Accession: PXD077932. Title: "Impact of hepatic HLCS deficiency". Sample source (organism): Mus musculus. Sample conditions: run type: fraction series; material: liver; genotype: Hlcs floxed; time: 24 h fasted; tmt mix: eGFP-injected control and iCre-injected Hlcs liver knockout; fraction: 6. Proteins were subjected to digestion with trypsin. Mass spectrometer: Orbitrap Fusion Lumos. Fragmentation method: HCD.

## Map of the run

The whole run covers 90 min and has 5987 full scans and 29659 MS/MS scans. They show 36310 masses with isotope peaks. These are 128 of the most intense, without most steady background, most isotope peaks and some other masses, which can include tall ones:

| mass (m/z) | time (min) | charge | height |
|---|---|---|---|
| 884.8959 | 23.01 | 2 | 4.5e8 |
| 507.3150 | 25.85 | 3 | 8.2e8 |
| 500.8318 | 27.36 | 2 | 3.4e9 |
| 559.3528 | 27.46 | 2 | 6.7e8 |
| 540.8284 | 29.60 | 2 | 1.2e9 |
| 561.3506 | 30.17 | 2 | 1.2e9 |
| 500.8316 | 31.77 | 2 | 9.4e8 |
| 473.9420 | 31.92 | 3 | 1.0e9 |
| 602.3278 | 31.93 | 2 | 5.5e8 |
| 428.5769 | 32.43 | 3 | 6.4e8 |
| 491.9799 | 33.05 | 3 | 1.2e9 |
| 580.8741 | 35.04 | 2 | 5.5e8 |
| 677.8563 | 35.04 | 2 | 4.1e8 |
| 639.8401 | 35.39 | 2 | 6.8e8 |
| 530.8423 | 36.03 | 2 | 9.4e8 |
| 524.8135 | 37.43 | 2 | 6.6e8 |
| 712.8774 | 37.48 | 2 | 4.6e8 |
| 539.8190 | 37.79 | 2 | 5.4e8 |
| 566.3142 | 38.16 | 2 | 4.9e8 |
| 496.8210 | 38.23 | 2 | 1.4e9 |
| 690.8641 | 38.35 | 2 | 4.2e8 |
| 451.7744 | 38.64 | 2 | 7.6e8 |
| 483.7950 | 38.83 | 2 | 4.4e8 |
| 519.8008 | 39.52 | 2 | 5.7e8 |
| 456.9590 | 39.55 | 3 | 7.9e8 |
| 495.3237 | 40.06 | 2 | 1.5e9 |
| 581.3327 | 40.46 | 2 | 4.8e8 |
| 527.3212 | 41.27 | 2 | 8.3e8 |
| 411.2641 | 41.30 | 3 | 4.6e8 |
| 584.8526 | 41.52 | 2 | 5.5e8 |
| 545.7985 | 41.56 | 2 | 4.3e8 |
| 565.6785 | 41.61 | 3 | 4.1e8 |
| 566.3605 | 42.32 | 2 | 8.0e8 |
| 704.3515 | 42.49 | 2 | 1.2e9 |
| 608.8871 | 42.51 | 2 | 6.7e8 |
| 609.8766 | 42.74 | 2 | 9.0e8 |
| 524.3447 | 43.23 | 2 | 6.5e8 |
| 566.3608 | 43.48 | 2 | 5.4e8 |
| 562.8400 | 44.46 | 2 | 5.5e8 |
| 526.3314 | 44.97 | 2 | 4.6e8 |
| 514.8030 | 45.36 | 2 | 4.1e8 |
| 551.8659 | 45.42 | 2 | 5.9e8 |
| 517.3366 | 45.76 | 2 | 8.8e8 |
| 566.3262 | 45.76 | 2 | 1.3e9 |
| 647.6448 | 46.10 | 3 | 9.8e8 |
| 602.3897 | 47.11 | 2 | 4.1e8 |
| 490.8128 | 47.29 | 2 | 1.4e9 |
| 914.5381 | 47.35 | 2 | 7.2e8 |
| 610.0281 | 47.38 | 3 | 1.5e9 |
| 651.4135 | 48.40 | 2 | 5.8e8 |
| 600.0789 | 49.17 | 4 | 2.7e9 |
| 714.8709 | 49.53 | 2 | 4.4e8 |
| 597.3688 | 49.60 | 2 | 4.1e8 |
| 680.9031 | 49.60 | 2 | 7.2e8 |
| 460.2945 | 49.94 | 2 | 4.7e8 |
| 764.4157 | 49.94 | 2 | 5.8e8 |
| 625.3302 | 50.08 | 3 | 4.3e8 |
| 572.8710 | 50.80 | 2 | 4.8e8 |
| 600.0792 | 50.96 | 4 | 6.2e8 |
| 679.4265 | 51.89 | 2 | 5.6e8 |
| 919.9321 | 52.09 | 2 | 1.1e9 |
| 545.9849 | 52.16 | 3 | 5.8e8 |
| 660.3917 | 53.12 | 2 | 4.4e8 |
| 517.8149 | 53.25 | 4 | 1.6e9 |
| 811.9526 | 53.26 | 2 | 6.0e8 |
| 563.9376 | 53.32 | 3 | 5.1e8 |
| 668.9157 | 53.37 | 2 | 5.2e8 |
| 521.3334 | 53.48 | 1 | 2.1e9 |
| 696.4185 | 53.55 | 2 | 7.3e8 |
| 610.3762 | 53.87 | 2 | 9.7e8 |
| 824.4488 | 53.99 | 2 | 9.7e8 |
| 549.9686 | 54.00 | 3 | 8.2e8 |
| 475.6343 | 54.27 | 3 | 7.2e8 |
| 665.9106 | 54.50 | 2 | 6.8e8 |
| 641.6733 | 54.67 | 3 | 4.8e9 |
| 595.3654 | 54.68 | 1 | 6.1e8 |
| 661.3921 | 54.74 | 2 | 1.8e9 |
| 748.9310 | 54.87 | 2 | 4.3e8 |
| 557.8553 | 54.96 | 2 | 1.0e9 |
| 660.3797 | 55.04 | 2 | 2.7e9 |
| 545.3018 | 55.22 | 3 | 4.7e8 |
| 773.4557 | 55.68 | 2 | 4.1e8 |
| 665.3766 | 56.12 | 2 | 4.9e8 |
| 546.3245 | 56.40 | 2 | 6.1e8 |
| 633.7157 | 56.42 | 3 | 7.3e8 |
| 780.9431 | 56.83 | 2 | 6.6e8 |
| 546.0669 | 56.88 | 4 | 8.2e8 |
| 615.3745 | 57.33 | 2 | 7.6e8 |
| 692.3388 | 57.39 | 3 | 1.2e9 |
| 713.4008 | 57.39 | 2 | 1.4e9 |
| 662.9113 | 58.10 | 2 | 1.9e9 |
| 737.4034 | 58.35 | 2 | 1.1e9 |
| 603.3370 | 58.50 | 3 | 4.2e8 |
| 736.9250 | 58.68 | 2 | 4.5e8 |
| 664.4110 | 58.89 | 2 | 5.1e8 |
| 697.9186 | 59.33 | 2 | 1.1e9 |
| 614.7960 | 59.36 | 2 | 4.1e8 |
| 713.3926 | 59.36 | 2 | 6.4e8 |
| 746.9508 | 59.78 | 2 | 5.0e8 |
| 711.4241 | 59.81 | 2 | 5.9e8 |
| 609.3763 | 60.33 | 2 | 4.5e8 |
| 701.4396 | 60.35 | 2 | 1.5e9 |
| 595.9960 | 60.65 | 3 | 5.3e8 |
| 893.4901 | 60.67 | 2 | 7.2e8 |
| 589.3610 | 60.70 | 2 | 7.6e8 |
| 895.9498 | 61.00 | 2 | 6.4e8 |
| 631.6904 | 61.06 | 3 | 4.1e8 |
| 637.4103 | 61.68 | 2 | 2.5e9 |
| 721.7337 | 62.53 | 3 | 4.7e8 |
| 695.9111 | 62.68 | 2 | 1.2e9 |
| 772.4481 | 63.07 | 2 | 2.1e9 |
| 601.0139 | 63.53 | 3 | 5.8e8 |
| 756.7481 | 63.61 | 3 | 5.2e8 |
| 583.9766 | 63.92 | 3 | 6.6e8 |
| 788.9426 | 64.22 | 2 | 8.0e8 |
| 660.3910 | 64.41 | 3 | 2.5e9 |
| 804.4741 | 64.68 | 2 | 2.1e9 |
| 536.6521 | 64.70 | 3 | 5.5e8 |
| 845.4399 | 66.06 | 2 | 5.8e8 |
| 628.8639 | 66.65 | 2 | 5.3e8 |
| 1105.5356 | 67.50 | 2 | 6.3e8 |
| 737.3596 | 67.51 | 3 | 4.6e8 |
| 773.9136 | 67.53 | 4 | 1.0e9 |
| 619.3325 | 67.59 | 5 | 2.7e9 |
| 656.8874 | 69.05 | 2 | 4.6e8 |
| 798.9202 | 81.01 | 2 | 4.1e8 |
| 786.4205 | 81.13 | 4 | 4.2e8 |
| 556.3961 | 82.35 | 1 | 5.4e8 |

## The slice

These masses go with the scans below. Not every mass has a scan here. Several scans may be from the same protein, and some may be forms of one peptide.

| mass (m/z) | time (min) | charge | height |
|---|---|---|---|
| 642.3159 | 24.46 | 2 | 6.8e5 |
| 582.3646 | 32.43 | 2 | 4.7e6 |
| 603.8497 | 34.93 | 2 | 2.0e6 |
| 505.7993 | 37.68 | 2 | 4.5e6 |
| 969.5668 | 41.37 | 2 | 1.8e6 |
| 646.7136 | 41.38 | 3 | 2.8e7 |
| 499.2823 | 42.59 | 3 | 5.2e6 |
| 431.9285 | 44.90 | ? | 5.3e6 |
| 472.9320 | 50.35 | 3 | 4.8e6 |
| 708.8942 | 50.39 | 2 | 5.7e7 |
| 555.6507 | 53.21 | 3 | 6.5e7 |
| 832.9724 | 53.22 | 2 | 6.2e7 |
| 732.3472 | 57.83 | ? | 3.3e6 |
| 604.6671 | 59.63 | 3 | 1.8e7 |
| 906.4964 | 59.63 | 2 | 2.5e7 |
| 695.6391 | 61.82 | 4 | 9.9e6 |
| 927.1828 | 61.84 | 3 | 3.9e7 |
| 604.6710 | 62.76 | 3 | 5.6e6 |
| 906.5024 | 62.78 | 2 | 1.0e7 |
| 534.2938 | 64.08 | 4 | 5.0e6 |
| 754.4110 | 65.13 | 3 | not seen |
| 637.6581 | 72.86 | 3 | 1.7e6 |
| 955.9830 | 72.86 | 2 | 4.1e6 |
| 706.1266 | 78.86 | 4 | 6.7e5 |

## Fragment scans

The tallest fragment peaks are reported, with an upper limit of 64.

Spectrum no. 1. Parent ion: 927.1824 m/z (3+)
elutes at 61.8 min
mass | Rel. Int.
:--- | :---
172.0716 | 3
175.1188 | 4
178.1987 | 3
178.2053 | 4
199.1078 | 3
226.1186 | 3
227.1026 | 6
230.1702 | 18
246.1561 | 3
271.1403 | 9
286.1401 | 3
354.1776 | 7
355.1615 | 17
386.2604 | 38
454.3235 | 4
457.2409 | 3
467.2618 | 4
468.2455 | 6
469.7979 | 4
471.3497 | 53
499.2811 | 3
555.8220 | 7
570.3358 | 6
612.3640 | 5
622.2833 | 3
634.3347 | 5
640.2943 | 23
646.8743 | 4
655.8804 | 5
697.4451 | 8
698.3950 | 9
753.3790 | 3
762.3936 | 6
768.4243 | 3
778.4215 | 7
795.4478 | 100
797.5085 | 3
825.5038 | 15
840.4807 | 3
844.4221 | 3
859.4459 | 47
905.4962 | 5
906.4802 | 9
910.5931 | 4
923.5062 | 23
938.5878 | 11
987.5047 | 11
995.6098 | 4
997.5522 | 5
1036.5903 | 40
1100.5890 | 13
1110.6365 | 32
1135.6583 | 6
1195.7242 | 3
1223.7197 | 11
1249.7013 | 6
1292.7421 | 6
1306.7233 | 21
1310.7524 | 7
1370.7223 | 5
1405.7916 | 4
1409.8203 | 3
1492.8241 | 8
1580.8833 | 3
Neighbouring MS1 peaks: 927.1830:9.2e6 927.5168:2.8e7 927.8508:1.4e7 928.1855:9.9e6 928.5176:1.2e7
Suggested sequence: LK(tmt)PEQLGDISVGNVLQPGAGAIM(ox)AR - confident
Ion assignments:
- y1, 175.1188
- y2, 246.1561
- y6, 634.3347
- y8, 762.3936
- y9, 859.4459
- y10, 987.5047
- y11, 1100.5890
- y14, 1370.7223
- b2, 471.3497
- b4, 697.4451
- b5, 825.5038
- b6, 938.5878
- b6 2+, 469.7979
- b7, 995.6098
- b8, 1110.6365
- b8 2+, 555.8220
- b9, 1223.7197
- b9 2+, 612.3640
- b10, 1310.7524
- b10 2+, 655.8804
- b11, 1409.8203
- b13, 1580.8833
- b14 2+, 840.4807
- y6-CH4SO, 570.3358
- y8-CH4SO, 698.3950
- y9-CH4SO, 795.4478
- y10-CH4SO, 923.5062
- y11-CH4SO, 1036.5903
- y12-CH4SO, 1135.6583
- y13-CH4SO, 1249.7013
- y14-CH4SO, 1306.7233
- y15-CH4SO, 1405.7916
- y16-CH4SO, 1492.8241
- b2-NH3, 454.3235
- b10-H2O, 1292.7421
- b10-H2O 2+, 646.8743
- a5, 797.5085
- a6, 910.5931
- a9, 1195.7242
- internal PGA, 226.1186
- internal VGN, 271.1403
- internal LGD, 286.1401
- internal QPGA, 354.1776
- internal PEQ, 355.1615
- internal PGAGAI, 467.2618
- internal PEQL, 468.2455
- internal PEQLGD, 640.2943
- tag ion, 230.1702

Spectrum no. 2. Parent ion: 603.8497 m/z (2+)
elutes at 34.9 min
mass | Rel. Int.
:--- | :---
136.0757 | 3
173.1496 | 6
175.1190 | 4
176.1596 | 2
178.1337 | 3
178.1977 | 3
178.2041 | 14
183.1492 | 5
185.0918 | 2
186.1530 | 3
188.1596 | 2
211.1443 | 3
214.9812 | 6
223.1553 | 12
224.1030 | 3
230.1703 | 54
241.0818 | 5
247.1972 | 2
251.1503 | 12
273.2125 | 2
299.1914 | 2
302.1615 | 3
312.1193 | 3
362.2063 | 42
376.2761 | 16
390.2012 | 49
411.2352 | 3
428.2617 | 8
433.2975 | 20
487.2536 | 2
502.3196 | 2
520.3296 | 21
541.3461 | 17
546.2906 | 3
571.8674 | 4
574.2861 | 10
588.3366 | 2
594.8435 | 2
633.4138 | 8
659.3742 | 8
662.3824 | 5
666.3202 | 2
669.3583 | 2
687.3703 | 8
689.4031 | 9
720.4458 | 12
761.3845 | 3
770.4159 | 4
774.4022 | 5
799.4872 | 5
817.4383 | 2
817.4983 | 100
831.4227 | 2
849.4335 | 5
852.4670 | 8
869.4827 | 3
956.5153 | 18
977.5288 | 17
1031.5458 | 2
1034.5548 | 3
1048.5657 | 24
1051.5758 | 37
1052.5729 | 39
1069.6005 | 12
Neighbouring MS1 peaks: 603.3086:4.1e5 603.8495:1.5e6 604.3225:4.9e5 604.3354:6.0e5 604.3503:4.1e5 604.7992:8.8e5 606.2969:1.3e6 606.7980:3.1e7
Suggested sequence: (tmt)-C(cam)PSLSGK(tmt) - confident
Ion assignments:
- y1, 376.2761
- y2, 433.2975
- y3, 520.3296
- y4, 633.4138
- y5, 720.4458
- y6, 817.4983
- b1, 390.2012
- b2, 487.2536
- b3, 574.2861
- b4, 687.3703
- b5, 774.4022
- b6, 831.4227
- y3-H2O, 502.3196
- y6-H2O, 799.4872
- b4-H2O, 669.3583
- a1, 362.2063
- a3, 546.2906
- a4, 659.3742
- precursor-H2O 2+, 594.8435
- internal PS, 185.0918
- tag ion, 230.1703

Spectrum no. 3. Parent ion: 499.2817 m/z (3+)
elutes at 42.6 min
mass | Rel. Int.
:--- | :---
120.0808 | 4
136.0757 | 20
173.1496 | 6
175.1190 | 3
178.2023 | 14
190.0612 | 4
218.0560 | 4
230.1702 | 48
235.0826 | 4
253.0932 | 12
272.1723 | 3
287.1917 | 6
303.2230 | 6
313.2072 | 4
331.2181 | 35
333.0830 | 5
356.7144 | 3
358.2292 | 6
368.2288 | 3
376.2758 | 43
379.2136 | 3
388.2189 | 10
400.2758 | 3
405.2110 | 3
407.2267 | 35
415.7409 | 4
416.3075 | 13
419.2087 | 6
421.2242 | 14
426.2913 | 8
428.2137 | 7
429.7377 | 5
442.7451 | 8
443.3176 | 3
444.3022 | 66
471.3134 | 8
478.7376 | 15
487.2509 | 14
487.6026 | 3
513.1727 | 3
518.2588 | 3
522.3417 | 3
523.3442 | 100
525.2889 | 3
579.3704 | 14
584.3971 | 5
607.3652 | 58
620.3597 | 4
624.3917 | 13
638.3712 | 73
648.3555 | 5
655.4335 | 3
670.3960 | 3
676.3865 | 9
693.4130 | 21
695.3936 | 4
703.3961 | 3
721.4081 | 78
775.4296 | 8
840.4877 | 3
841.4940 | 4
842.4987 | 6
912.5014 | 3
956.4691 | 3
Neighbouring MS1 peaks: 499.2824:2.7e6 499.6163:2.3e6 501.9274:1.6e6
Suggested sequence: (tmt)-TIYNHDFK(tmt) - confident
Ion assignments:
- y1, 376.2758
- y2, 523.3442
- y3, 638.3712
- y4, 775.4296
- y4 2+, 388.2189
- b1, 331.2181
- b2, 444.3022
- b3, 607.3652
- b4, 721.4081
- b5 2+, 429.7377
- b6 2+, 487.2509
- y3-H2O, 620.3597
- y4-H2O 2+, 379.2136
- y6-NH3 2+, 518.2588
- b2-H2O, 426.2913
- b4-H2O, 703.3961
- b5-NH3 2+, 421.2242
- b6-NH3, 956.4691
- b6-NH3 2+, 478.7376
- a1, 303.2230
- a2, 416.3075
- a3, 579.3704
- a4, 693.4130
- internal HD, 253.0932
- immonium F, 120.0808
- immonium Y, 136.0757
- tag ion, 230.1702

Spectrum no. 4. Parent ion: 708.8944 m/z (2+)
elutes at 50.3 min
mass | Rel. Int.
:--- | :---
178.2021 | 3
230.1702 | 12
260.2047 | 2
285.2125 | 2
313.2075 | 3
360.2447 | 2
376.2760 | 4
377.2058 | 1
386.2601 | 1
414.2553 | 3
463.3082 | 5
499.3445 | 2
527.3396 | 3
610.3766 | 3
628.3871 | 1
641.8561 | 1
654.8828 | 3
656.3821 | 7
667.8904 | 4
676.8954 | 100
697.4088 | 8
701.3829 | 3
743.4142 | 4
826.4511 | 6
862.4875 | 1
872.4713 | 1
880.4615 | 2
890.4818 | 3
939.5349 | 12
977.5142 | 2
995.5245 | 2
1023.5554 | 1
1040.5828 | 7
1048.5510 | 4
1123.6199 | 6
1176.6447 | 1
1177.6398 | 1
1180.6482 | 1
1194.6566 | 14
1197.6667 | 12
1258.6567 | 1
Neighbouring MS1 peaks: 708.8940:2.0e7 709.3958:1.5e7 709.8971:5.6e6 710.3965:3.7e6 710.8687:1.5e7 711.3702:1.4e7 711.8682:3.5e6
Suggested sequence: (tmt)-M(ox)TLESFSK(tmt) - confident
Ion assignments:
- y1, 376.2760
- y2, 463.3082
- y3, 610.3766
- y4, 697.4088
- y5, 826.4511
- y6, 939.5349
- y7, 1040.5828
- b1, 377.2058
- y7-NH3, 1023.5554
- b2-CH4SO, 414.2553
- b3-CH4SO, 527.3396
- b4-CH4SO, 656.3821
- b5-CH4SO, 743.4142
- b6-CH4SO, 890.4818
- b7-CH4SO, 977.5142
- precursor-CH4SO 2+, 676.8954
- tag ion, 230.1702

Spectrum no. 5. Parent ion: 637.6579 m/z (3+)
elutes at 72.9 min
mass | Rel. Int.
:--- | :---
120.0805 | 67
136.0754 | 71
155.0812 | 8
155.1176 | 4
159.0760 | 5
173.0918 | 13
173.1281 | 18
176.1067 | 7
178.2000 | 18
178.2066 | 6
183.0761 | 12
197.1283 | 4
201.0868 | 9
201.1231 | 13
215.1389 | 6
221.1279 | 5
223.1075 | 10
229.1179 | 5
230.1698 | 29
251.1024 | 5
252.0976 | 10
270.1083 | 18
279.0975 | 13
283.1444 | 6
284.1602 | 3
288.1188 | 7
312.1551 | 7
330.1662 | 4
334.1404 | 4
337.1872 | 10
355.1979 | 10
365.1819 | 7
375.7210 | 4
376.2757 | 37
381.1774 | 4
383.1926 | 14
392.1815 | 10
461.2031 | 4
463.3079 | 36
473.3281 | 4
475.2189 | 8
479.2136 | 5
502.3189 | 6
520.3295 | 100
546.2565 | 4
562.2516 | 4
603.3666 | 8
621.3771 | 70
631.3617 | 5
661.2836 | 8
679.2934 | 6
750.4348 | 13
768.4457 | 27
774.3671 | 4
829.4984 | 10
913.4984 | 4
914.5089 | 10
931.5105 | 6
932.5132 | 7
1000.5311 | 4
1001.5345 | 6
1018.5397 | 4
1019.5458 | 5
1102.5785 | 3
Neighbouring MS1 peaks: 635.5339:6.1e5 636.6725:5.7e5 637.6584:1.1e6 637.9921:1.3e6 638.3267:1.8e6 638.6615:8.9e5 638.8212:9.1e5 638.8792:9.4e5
Suggested sequence: EASIYDLTSYFTGSK(tmt) - confident
Ion assignments:
- y1, 376.2757
- y2, 463.3079
- y3, 520.3295
- y4, 621.3771
- y5, 768.4457
- y6, 931.5105
- y7, 1018.5397
- b2, 201.0868
- b3, 288.1188
- b6, 679.2934
- y3-H2O, 502.3189
- y4-H2O, 603.3666
- y5-H2O, 750.4348
- y5-H2O 2+, 375.7210
- y6-H2O, 913.4984
- y7-H2O, 1000.5311
- b2-H2O, 183.0761
- b3-H2O, 270.1083
- b4-H2O, 383.1926
- b5-H2O, 546.2565
- b6-H2O, 661.2836
- b7-H2O, 774.3671
- a2, 173.0918
- internal AS, 159.0760
- internal SI-CO, 173.1281
- internal LT-H2O, 197.1283
- internal SI, 201.1231
- internal LT, 215.1389
- internal SY-CO, 223.1075
- internal DL, 229.1179
- internal SY, 251.1024
- internal YD, 279.0975
- internal DLT-H2O, 312.1551
- internal DLT, 330.1662
- internal IYD, 392.1815
- internal SIYD, 479.2136
- immonium F, 120.0805
- immonium Y, 136.0754
- tag ion, 230.1698
- y6 iso1, 932.5132
- y7 iso1, 1019.5458

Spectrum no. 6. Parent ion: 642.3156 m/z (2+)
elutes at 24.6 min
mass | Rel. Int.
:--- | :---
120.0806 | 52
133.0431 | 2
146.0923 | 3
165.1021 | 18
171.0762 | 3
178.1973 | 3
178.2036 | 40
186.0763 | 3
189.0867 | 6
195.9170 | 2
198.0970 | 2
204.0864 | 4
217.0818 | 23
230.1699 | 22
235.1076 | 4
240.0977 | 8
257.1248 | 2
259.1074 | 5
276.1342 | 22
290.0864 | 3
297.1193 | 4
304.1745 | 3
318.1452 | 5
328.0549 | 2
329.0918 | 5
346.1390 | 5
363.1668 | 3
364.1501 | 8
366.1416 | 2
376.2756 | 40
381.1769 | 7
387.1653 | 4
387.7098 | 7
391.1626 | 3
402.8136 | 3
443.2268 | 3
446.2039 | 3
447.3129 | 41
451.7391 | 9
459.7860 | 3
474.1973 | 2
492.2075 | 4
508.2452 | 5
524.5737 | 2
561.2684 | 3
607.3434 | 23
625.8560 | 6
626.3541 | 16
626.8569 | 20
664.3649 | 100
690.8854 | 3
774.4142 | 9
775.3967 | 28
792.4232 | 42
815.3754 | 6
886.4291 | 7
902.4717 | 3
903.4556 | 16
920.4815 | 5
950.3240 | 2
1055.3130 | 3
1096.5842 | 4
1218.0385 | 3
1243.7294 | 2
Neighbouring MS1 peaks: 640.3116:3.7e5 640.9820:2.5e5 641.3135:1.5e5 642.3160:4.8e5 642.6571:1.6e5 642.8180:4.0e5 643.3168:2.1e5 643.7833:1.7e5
Suggested sequence: TDFQQGC(cam)AK(tmt) - confident
Ion assignments:
- y1, 376.2756
- y2, 447.3129
- y3, 607.3434
- y4, 664.3649
- y5, 792.4232
- y6, 920.4815
- b2, 217.0818
- b3, 364.1501
- b4, 492.2075
- y5-NH3, 775.3967
- y6-NH3, 903.4556
- b3-H2O, 346.1390
- b4-H2O, 474.1973
- a2, 189.0867
- internal QQ, 257.1248
- internal FQ, 276.1342
- internal DFQ, 391.1626
- immonium F, 120.0806
- immonium C(cam), 133.0431
- tag ion, 230.1699

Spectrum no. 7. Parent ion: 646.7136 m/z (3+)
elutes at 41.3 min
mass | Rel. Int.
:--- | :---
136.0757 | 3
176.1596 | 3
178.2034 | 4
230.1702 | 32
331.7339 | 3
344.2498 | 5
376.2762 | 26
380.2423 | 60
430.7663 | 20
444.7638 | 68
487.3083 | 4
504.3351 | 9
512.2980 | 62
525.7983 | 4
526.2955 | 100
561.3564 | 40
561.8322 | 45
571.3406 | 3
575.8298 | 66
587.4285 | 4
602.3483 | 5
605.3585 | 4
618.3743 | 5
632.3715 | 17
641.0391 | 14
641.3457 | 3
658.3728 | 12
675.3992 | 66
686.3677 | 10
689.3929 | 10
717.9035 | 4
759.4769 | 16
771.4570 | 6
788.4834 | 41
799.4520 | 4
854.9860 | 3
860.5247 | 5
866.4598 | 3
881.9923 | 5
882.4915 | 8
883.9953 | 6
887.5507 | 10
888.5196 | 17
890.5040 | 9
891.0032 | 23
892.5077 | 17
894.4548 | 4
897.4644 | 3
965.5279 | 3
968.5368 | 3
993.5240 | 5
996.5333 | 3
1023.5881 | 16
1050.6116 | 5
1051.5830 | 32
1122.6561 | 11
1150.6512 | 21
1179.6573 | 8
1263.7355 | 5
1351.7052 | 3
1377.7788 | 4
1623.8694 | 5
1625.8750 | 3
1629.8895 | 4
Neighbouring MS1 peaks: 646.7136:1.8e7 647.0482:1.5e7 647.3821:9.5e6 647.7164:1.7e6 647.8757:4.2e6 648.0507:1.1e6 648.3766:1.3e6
Suggested sequence: (tmt)-K(tmt)GDEYVINGQK(tmt) - confident
Ion assignments:
- y1, 376.2762
- y2, 504.3351
- y3, 561.3564
- y4, 675.3992
- y5, 788.4834
- y6, 887.5507
- y7, 1050.6116
- y8, 1179.6573
- y10, 1351.7052
- b1, 587.4285
- b3, 759.4769
- b3 2+, 380.2423
- b4, 888.5196
- b4 2+, 444.7638
- b5, 1051.5830
- b5 2+, 526.2955
- b6, 1150.6512
- b6 2+, 575.8298
- b7, 1263.7355
- b7 2+, 632.3715
- b8, 1377.7788
- b8 2+, 689.3929
- b9 2+, 717.9035
- y2-NH3, 487.3083
- y4-NH3, 658.3728
- y5-NH3, 771.4570
- a4, 860.5247
- a5, 1023.5881
- a6, 1122.6561
- precursor-NH3 3+, 641.0391
- immonium Y, 136.0757
- tag ion, 230.1702

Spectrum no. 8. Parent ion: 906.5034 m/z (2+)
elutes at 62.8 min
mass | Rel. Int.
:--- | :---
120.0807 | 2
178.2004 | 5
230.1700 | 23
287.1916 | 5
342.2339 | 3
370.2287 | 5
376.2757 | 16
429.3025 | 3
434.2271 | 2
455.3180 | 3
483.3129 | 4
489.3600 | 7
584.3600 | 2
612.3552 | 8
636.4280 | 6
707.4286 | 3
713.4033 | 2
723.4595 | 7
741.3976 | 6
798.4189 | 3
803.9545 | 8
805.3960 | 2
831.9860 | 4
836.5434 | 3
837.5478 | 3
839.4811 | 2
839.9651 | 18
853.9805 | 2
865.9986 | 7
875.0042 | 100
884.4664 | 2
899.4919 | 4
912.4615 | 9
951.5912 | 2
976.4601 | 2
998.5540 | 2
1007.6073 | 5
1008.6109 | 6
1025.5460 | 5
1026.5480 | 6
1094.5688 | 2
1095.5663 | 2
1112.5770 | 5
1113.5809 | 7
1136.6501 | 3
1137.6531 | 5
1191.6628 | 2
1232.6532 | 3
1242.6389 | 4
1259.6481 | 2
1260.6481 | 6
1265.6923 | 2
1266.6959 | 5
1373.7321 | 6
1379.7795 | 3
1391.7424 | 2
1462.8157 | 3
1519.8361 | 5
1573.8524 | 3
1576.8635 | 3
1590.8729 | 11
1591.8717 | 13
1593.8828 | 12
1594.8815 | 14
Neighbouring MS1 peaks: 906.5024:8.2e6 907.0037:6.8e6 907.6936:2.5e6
Suggested sequence: (tmt)-GM(ox)LEEGNLSFLK(tmt) - probable
Ion assignments:
- y1, 376.2757
- y2, 489.3600
- y3, 636.4280
- y4, 723.4595
- y5, 836.5434
- y7, 1007.6073
- y8, 1136.6501
- y9, 1265.6923
- b1, 287.1916
- b2, 434.2271
- b5, 805.3960
- b7, 976.4601
- b2-CH4SO, 370.2287
- b3-CH4SO, 483.3129
- b4-CH4SO, 612.3552
- b5-CH4SO, 741.3976
- b6-CH4SO, 798.4189
- b7-CH4SO, 912.4615
- b8-CH4SO, 1025.5460
- b9-CH4SO, 1112.5770
- b10-CH4SO, 1259.6481
- immonium F, 120.0807
- tag ion, 230.1700
- b8-CH4SO iso1, 1026.5480
- b9-CH4SO iso1, 1113.5809

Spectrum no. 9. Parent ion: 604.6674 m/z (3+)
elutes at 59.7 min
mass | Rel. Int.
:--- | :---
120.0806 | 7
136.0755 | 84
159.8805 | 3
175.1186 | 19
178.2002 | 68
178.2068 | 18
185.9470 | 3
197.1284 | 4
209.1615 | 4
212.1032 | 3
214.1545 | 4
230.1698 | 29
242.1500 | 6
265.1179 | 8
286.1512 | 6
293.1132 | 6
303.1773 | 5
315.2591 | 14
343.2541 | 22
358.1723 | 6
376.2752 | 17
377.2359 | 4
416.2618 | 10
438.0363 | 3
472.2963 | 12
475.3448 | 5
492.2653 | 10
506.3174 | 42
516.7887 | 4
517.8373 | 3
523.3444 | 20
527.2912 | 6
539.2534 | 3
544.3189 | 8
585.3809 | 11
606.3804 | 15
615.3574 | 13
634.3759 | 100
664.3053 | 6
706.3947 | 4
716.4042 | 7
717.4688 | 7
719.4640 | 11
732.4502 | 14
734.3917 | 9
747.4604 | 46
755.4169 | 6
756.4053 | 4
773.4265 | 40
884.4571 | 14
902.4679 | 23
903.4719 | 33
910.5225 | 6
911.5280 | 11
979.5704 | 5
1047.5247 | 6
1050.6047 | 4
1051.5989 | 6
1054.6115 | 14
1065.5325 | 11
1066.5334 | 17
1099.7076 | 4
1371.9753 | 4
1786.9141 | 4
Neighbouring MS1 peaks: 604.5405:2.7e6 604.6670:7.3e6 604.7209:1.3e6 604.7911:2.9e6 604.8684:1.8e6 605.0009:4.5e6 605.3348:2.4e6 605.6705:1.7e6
Suggested sequence: (tmt)-IYQIYEGTAQIQR - confident
Ion assignments:
- y1, 175.1186
- y2, 303.1773
- y3, 416.2618
- y4, 544.3189
- y5, 615.3574
- y6, 716.4042
- y7, 773.4265
- y8, 902.4679
- y9, 1065.5325
- b1, 343.2541
- b2, 506.3174
- b3, 634.3759
- b4, 747.4604
- b5, 910.5225
- y2-NH3, 286.1512
- y4-NH3, 527.2912
- y7-H2O, 755.4169
- y7-NH3, 756.4053
- y8-H2O, 884.4571
- y9-H2O, 1047.5247
- a1, 315.2591
- a3, 606.3804
- a4, 719.4640
- internal QI-CO, 214.1545
- internal QI, 242.1500
- internal YE-CO, 265.1179
- internal YE, 293.1132
- internal GTAQ, 358.1723
- immonium Y, 136.0755
- tag ion, 230.1698

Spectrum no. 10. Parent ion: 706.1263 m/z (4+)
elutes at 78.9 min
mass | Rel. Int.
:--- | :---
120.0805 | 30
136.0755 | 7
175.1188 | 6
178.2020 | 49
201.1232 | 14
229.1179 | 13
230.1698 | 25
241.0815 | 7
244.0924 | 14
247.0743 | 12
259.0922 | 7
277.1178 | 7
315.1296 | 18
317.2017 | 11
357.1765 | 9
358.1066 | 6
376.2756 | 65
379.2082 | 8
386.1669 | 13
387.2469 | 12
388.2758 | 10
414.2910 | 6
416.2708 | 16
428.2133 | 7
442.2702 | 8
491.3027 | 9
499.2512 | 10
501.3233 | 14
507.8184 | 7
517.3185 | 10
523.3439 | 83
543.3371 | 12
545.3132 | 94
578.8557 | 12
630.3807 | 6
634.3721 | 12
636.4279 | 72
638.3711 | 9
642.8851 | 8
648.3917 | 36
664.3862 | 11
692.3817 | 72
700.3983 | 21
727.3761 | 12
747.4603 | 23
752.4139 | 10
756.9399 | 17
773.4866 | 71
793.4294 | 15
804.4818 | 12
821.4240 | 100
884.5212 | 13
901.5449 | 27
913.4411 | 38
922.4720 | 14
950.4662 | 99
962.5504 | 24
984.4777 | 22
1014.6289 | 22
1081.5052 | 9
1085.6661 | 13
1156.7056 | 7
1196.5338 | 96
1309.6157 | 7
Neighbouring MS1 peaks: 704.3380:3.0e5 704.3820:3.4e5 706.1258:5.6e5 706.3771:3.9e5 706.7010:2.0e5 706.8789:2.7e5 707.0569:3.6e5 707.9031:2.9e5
Suggested sequence: (tmt)-SVEFEEMDILDQAALQHLFK(tmt) - confident
Ion assignments:
- y1, 376.2756
- y2, 523.3439
- y3, 636.4279
- y4, 773.4866
- y4 2+, 387.2469
- y5, 901.5449
- y6, 1014.6289
- y6 2+, 507.8184
- y7, 1085.6661
- y7 2+, 543.3371
- y8, 1156.7056
- y8 2+, 578.8557
- y9 2+, 642.8851
- y10 2+, 700.3983
- y11 2+, 756.9399
- b1, 317.2017
- b2, 416.2708
- b3, 545.3132
- b4, 692.3817
- b5, 821.4240
- b6, 950.4662
- b7, 1081.5052
- b8, 1196.5338
- b9, 1309.6157
- y5-NH3, 884.5212
- y9-NH3 2+, 634.3721
- y12-H2O 2+, 804.4818
- a2, 388.2758
- a3, 517.3185
- a4, 664.3862
- a5, 793.4294
- a6, 922.4720
- internal VE-CO, 201.1232
- internal VE, 229.1179
- internal EE-H2O, 241.0815
- internal DQ, 244.0924
- internal MD, 247.0743
- internal EE, 259.0922
- internal EF, 277.1178
- internal DQA, 315.1296
- internal LDQ, 357.1765
- internal LQH, 379.2082
- internal DQAA, 386.1669
- internal LDQA, 428.2133
- immonium F, 120.0805
- tag ion, 230.1698

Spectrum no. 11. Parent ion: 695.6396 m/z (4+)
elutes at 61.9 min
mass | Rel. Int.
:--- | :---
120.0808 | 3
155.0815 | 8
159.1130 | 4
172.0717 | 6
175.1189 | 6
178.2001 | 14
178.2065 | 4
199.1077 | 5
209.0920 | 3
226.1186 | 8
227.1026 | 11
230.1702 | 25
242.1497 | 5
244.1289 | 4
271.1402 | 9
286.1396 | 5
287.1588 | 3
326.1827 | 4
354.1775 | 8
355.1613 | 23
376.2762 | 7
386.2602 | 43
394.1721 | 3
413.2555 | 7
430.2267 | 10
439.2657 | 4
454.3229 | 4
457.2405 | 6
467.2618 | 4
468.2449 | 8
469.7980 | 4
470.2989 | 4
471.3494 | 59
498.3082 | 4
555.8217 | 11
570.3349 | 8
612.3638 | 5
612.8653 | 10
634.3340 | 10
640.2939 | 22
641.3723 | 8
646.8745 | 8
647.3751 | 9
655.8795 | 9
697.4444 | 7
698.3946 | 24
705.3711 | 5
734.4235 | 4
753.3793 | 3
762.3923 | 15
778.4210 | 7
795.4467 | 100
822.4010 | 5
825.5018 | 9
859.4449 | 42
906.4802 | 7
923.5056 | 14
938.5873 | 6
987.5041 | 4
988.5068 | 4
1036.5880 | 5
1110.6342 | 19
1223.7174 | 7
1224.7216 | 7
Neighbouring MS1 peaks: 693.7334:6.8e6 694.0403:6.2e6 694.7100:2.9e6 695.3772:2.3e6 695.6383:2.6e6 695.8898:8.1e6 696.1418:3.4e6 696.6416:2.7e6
Same neutral mass as scan 1, in a different charge state and at about the same time. The peaks in common include that scan's b9, b9 2+, b10 2+, y1, y6, y8, y9 and y10.
Suggested sequence: LK(tmt)PEQLGDISVGNVLQPGAGAIM(ox)AR - confident
Ion assignments:
- y1, 175.1189
- y6, 634.3340
- y7, 705.3711
- y8, 762.3923
- y9, 859.4449
- y9 2+, 430.2267
- y10, 987.5041
- b2, 471.3494
- b4, 697.4444
- b5, 825.5018
- b5 2+, 413.2555
- b6, 938.5873
- b6 2+, 469.7980
- b7 2+, 498.3082
- b8, 1110.6342
- b8 2+, 555.8217
- b9, 1223.7174
- b9 2+, 612.3638
- b10 2+, 655.8795
- y6-CH4SO, 570.3349
- y7-CH4SO, 641.3723
- y8-CH4SO, 698.3946
- y9-CH4SO, 795.4467
- y10-CH4SO, 923.5056
- y11-CH4SO, 1036.5880
- b2-NH3, 454.3229
- b10-H2O 2+, 646.8745
- internal PGA, 226.1186
- internal GAI, 242.1497
- internal SVG, 244.1289
- internal VGN, 271.1402
- internal LGD, 286.1396
- internal QPGA, 354.1775
- internal PEQ, 355.1613
- internal PGAGAI, 467.2618
- internal PEQL, 468.2449
- internal PEQLGD, 640.2939
- tag ion, 230.1702
- b6 2+ iso1, 470.2989
- b10-H2O 2+ iso1, 647.3751
- y10 iso1, 988.5068
- b9 iso1, 1224.7216

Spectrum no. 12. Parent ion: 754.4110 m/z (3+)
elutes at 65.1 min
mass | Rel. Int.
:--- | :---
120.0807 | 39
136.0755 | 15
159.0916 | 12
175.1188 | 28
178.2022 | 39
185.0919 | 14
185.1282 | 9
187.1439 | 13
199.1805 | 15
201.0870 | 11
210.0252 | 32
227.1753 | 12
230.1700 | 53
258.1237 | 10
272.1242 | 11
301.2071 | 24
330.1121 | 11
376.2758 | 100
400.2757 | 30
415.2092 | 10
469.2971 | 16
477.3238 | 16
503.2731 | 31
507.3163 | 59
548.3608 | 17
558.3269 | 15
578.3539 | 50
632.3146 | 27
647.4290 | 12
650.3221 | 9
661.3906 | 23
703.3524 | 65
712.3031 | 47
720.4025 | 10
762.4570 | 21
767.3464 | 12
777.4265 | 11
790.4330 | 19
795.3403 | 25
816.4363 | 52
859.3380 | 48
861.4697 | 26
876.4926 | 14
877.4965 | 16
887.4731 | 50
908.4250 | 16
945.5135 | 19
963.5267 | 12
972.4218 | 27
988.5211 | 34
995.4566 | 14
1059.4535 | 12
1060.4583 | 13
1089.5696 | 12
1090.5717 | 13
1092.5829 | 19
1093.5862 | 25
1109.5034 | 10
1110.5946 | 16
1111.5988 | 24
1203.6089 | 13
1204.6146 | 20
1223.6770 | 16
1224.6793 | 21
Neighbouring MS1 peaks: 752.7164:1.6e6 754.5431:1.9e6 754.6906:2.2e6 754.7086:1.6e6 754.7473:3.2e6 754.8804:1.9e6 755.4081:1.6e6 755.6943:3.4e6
Suggested sequence: LLVEHQGVSFLLAEM(ox)AMK(tmt) - confident
Ion assignments:
- y1, 376.2758
- y2, 507.3163
- y3, 578.3539
- b2, 227.1753
- b6, 720.4025
- b7, 777.4265
- b8, 876.4926
- b9, 963.5267
- b10, 1110.5946
- b11, 1223.6770
- y4-CH4SO, 661.3906
- y5-CH4SO, 790.4330
- y6-CH4SO, 861.4697
- b9-H2O, 945.5135
- b10-H2O, 1092.5829
- a2, 199.1805
- immonium F, 120.0807
- tag ion, 230.1700
- b8 iso1, 877.4965
- b10-H2O iso1, 1093.5862
- b11 iso1, 1224.6793

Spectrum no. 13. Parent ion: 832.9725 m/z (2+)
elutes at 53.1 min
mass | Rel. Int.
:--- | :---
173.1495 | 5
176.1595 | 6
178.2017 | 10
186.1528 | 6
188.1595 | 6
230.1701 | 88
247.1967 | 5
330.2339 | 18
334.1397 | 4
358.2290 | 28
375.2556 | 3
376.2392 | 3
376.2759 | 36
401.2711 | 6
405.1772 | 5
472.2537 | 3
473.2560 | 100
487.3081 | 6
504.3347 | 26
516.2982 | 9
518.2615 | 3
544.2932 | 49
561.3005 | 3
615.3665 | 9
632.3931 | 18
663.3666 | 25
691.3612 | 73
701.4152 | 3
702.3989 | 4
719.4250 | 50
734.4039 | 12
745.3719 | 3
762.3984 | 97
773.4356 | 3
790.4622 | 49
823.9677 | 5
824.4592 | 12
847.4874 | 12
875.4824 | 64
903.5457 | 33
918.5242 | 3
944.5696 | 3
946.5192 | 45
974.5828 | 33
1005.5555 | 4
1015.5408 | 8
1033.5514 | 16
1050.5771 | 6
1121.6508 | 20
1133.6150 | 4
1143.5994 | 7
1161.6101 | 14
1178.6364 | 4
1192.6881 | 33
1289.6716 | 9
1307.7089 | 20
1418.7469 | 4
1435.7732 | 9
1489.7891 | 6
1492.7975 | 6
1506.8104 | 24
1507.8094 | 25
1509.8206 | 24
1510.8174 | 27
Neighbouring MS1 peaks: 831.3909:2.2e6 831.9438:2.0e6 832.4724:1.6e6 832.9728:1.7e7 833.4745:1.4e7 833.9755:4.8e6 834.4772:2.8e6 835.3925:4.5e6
Suggested sequence: (tmt)-QDAFALASQQK(tmt) - confident
Ion assignments:
- y1, 376.2759
- y2, 504.3347
- y3, 632.3931
- y4, 719.4250
- y5, 790.4622
- y6, 903.5457
- y7, 974.5828
- y8, 1121.6508
- y9, 1192.6881
- y10, 1307.7089
- b1, 358.2290
- b2, 473.2560
- b3, 544.2932
- b4, 691.3612
- b5, 762.3984
- b6, 875.4824
- b7, 946.5192
- b8, 1033.5514
- b9, 1161.6101
- b10, 1289.6716
- y2-NH3, 487.3081
- y3-NH3, 615.3665
- y4-H2O, 701.4152
- y4-NH3, 702.3989
- y5-NH3, 773.4356
- b5-NH3, 745.3719
- b8-H2O, 1015.5408
- b9-H2O, 1143.5994
- a1, 330.2339
- a3, 516.2982
- a4, 663.3666
- a5, 734.4039
- a6, 847.4874
- a7, 918.5242
- a8, 1005.5555
- a9, 1133.6150
- precursor-H2O 2+, 823.9677
- precursor-NH3 2+, 824.4592
- internal DAF, 334.1397
- internal DAFA, 405.1772
- tag ion, 230.1701

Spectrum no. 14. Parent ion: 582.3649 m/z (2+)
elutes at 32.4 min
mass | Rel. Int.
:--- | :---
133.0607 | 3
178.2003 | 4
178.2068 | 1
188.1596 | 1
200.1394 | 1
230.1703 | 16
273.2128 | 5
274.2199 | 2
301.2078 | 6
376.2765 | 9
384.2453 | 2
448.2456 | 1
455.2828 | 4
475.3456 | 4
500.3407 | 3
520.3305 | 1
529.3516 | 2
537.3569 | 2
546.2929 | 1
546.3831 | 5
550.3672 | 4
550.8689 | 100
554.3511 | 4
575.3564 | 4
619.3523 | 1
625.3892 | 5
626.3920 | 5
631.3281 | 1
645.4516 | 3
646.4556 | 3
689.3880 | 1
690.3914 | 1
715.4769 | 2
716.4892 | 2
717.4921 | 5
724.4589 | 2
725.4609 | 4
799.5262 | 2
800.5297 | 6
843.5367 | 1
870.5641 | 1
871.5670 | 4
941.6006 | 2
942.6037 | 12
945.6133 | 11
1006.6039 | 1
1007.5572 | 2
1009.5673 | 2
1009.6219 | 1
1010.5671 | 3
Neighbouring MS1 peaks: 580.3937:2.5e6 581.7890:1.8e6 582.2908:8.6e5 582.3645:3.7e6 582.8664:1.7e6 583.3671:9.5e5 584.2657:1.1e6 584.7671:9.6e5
Suggested sequence: (tmt)-AM(ox)AVAVK(tmt) - probable
Ion assignments:
- y1, 376.2765
- y2, 475.3456
- y3, 546.3831
- y4, 645.4516
- y5, 716.4892
- b1, 301.2078
- b2, 448.2456
- b5, 689.3880
- y3-NH3, 529.3516
- y6-CH4SO, 799.5262
- b2-CH4SO, 384.2453
- b3-CH4SO, 455.2828
- b4-CH4SO, 554.3511
- b5-CH4SO, 625.3892
- b6-CH4SO, 724.4589
- a1, 273.2128
- precursor-CH4SO 2+, 550.3672
- tag ion, 230.1703

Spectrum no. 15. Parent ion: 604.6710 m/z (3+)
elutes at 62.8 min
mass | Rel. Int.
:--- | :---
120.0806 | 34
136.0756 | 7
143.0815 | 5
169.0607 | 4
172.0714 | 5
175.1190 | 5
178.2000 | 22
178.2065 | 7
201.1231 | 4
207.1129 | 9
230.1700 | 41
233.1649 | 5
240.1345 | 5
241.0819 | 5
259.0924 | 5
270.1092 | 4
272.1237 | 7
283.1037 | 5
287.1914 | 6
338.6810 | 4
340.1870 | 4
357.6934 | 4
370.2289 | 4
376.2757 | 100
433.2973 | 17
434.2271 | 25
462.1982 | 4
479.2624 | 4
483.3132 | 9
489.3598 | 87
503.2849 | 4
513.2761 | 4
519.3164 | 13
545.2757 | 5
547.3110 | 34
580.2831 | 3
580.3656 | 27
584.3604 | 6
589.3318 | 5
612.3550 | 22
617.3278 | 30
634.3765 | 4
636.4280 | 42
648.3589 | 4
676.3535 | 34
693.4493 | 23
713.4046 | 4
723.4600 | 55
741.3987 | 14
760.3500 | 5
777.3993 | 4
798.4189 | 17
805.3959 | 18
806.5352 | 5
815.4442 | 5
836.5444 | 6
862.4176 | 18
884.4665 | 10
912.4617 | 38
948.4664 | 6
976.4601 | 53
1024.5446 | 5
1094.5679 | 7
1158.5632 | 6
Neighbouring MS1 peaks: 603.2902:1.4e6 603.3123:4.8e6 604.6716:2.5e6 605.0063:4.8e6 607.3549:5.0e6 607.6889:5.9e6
The same neutral mass as scan 8, at another charge and at about the same time. Recurring here: that scan's b2, b5, b7, y1, y2, y3, y4 and y5.
Suggested sequence: (tmt)-GM(ox)LEEGNLSFLK(tmt) - confident
Ion assignments:
- y1, 376.2757
- y2, 489.3598
- y3, 636.4280
- y4, 723.4600
- y5, 836.5444
- b1, 287.1914
- b2, 434.2271
- b3, 547.3110
- b4, 676.3535
- b5, 805.3959
- b6, 862.4176
- b7, 976.4601
- b2-CH4SO, 370.2289
- b3-CH4SO, 483.3132
- b4-CH4SO, 612.3550
- b5-CH4SO, 741.3987
- b6-CH4SO, 798.4189
- b7-CH4SO, 912.4617
- b9-H2O, 1158.5632
- a3, 519.3164
- a4, 648.3589
- a5, 777.3993
- a7, 948.4664
- internal GN, 172.0714
- internal LS, 201.1231
- internal EE-H2O, 241.0819
- internal EE, 259.0924
- immonium F, 120.0806
- tag ion, 230.1700

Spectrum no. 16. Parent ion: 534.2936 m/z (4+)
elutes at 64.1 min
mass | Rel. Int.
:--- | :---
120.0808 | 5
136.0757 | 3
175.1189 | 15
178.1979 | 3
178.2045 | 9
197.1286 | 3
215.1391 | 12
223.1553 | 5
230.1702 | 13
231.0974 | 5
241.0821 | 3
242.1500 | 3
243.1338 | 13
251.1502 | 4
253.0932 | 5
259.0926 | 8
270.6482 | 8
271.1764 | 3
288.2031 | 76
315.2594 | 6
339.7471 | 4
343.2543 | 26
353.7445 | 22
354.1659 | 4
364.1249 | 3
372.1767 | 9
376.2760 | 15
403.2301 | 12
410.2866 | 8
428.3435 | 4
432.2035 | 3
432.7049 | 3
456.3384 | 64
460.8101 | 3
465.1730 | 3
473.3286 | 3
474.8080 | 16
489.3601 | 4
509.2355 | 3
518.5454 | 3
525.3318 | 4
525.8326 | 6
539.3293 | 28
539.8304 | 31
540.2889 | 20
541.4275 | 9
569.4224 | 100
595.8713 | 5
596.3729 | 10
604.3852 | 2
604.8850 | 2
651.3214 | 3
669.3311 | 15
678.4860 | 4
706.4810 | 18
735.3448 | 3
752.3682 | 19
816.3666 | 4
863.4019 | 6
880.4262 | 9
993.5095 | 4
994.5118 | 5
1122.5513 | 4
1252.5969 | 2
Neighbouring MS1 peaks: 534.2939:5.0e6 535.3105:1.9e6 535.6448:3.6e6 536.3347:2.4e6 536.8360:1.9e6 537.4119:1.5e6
Suggested sequence: (tmt)-LLLHLEELQM(ox)EHDIR - confident
Ion assignments:
- y1, 175.1189
- y2, 288.2031
- y3, 403.2301
- y4, 540.2889
- y4 2+, 270.6482
- y5, 669.3311
- y6, 816.3666
- b1, 343.2543
- b2, 456.3384
- b3, 569.4224
- b4, 706.4810
- b4 2+, 353.7445
- b5 2+, 410.2866
- b6 2+, 474.8080
- b7 2+, 539.3293
- b8 2+, 595.8713
- y2-NH3, 271.1764
- y5-H2O, 651.3214
- y6-CH4SO, 752.3682
- y7-CH4SO, 880.4262
- y8-CH4SO, 993.5095
- y9-CH4SO, 1122.5513
- a1, 315.2594
- a2, 428.3435
- a3, 541.4275
- a4, 678.4860
- internal LE-CO, 215.1391
- internal LH-CO, 223.1553
- internal EE-CO, 231.0974
- internal EE-H2O, 241.0821
- internal LQ, 242.1500
- internal LE, 243.1338
- internal LH, 251.1502
- internal HD, 253.0932
- internal EE, 259.0926
- internal LEE-H2O, 354.1659
- internal LEE, 372.1767
- internal HLEE, 509.2355
- tag ion, 230.1702
- b7 2+ iso1, 539.8304
- y8-CH4SO iso1, 994.5118

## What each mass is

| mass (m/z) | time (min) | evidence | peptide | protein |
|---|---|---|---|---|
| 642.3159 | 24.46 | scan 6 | TDFQQGC(cam)AK(tmt) | Ethe1 |
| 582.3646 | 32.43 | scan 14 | (tmt)-AM(ox)AVAVK(tmt) | Cbs |
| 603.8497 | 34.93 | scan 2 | (tmt)-C(cam)PSLSGK(tmt) | Casp8 |
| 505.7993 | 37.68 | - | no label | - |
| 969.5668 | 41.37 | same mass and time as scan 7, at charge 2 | (tmt)-K(tmt)GDEYVINGQK(tmt) | Acadm |
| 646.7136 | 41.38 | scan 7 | (tmt)-K(tmt)GDEYVINGQK(tmt) | Acadm |
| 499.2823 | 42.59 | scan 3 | (tmt)-TIYNHDFK(tmt) | Mov10 |
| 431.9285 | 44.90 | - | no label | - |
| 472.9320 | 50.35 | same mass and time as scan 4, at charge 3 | (tmt)-M(ox)TLESFSK(tmt) | Gsto1 |
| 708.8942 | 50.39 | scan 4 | (tmt)-M(ox)TLESFSK(tmt) | Gsto1 |
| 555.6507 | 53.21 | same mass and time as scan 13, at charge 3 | (tmt)-QDAFALASQQK(tmt) | Acaa1b |
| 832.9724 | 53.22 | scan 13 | (tmt)-QDAFALASQQK(tmt) | Acaa1b |
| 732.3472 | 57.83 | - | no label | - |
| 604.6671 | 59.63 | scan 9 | (tmt)-IYQIYEGTAQIQR | Acadm |
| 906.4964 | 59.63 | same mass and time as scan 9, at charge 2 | (tmt)-IYQIYEGTAQIQR | Acadm |
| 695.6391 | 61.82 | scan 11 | LK(tmt)PEQLGDISVGNVLQPGAGAIM(ox)AR | Acaa1b |
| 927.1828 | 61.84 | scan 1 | LK(tmt)PEQLGDISVGNVLQPGAGAIM(ox)AR | Acaa1b |
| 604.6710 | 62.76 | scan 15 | (tmt)-GM(ox)LEEGNLSFLK(tmt) | Casp8 |
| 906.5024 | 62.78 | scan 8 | (tmt)-GM(ox)LEEGNLSFLK(tmt) | Casp8 |
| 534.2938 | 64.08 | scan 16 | (tmt)-LLLHLEELQM(ox)EHDIR | Mov10 |
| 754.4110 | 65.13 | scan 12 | LLVEHQGVSFLLAEM(ox)AMK(tmt) | Acadm |
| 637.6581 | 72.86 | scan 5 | EASIYDLTSYFTGSK(tmt) | Casp8 |
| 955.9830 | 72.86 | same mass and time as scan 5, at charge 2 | EASIYDLTSYFTGSK(tmt) | Casp8 |
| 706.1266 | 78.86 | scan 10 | (tmt)-SVEFEEMDILDQAALQHLFK(tmt) | Gale |

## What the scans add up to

- Scans 1, 11 and 13: 2 peptides of 3-ketoacyl-CoA thiolase B, peroxisomal (Acaa1b, Q8VCH0). These scans cover residues 78-102 and 199-209 of its 424 residues.
- Scans 2, 5, 8 and 15: 3 peptides of Caspase-8 (Casp8, O89110). These scans cover residues 52-63 and 332-353 of its 480 residues.
- Scans 3 and 16: 2 peptides of Putative helicase MOV-10 (Mov10, P23249). These scans cover residues 37-44 and 343-357 of its 1004 residues.
- Scans 7, 9 and 12: 3 peptides of Medium-chain specific acyl-CoA dehydrogenase, mitochondrial (Acadm, P45952). These scans cover residues 179-189, 312-329 and 396-408 of its 421 residues.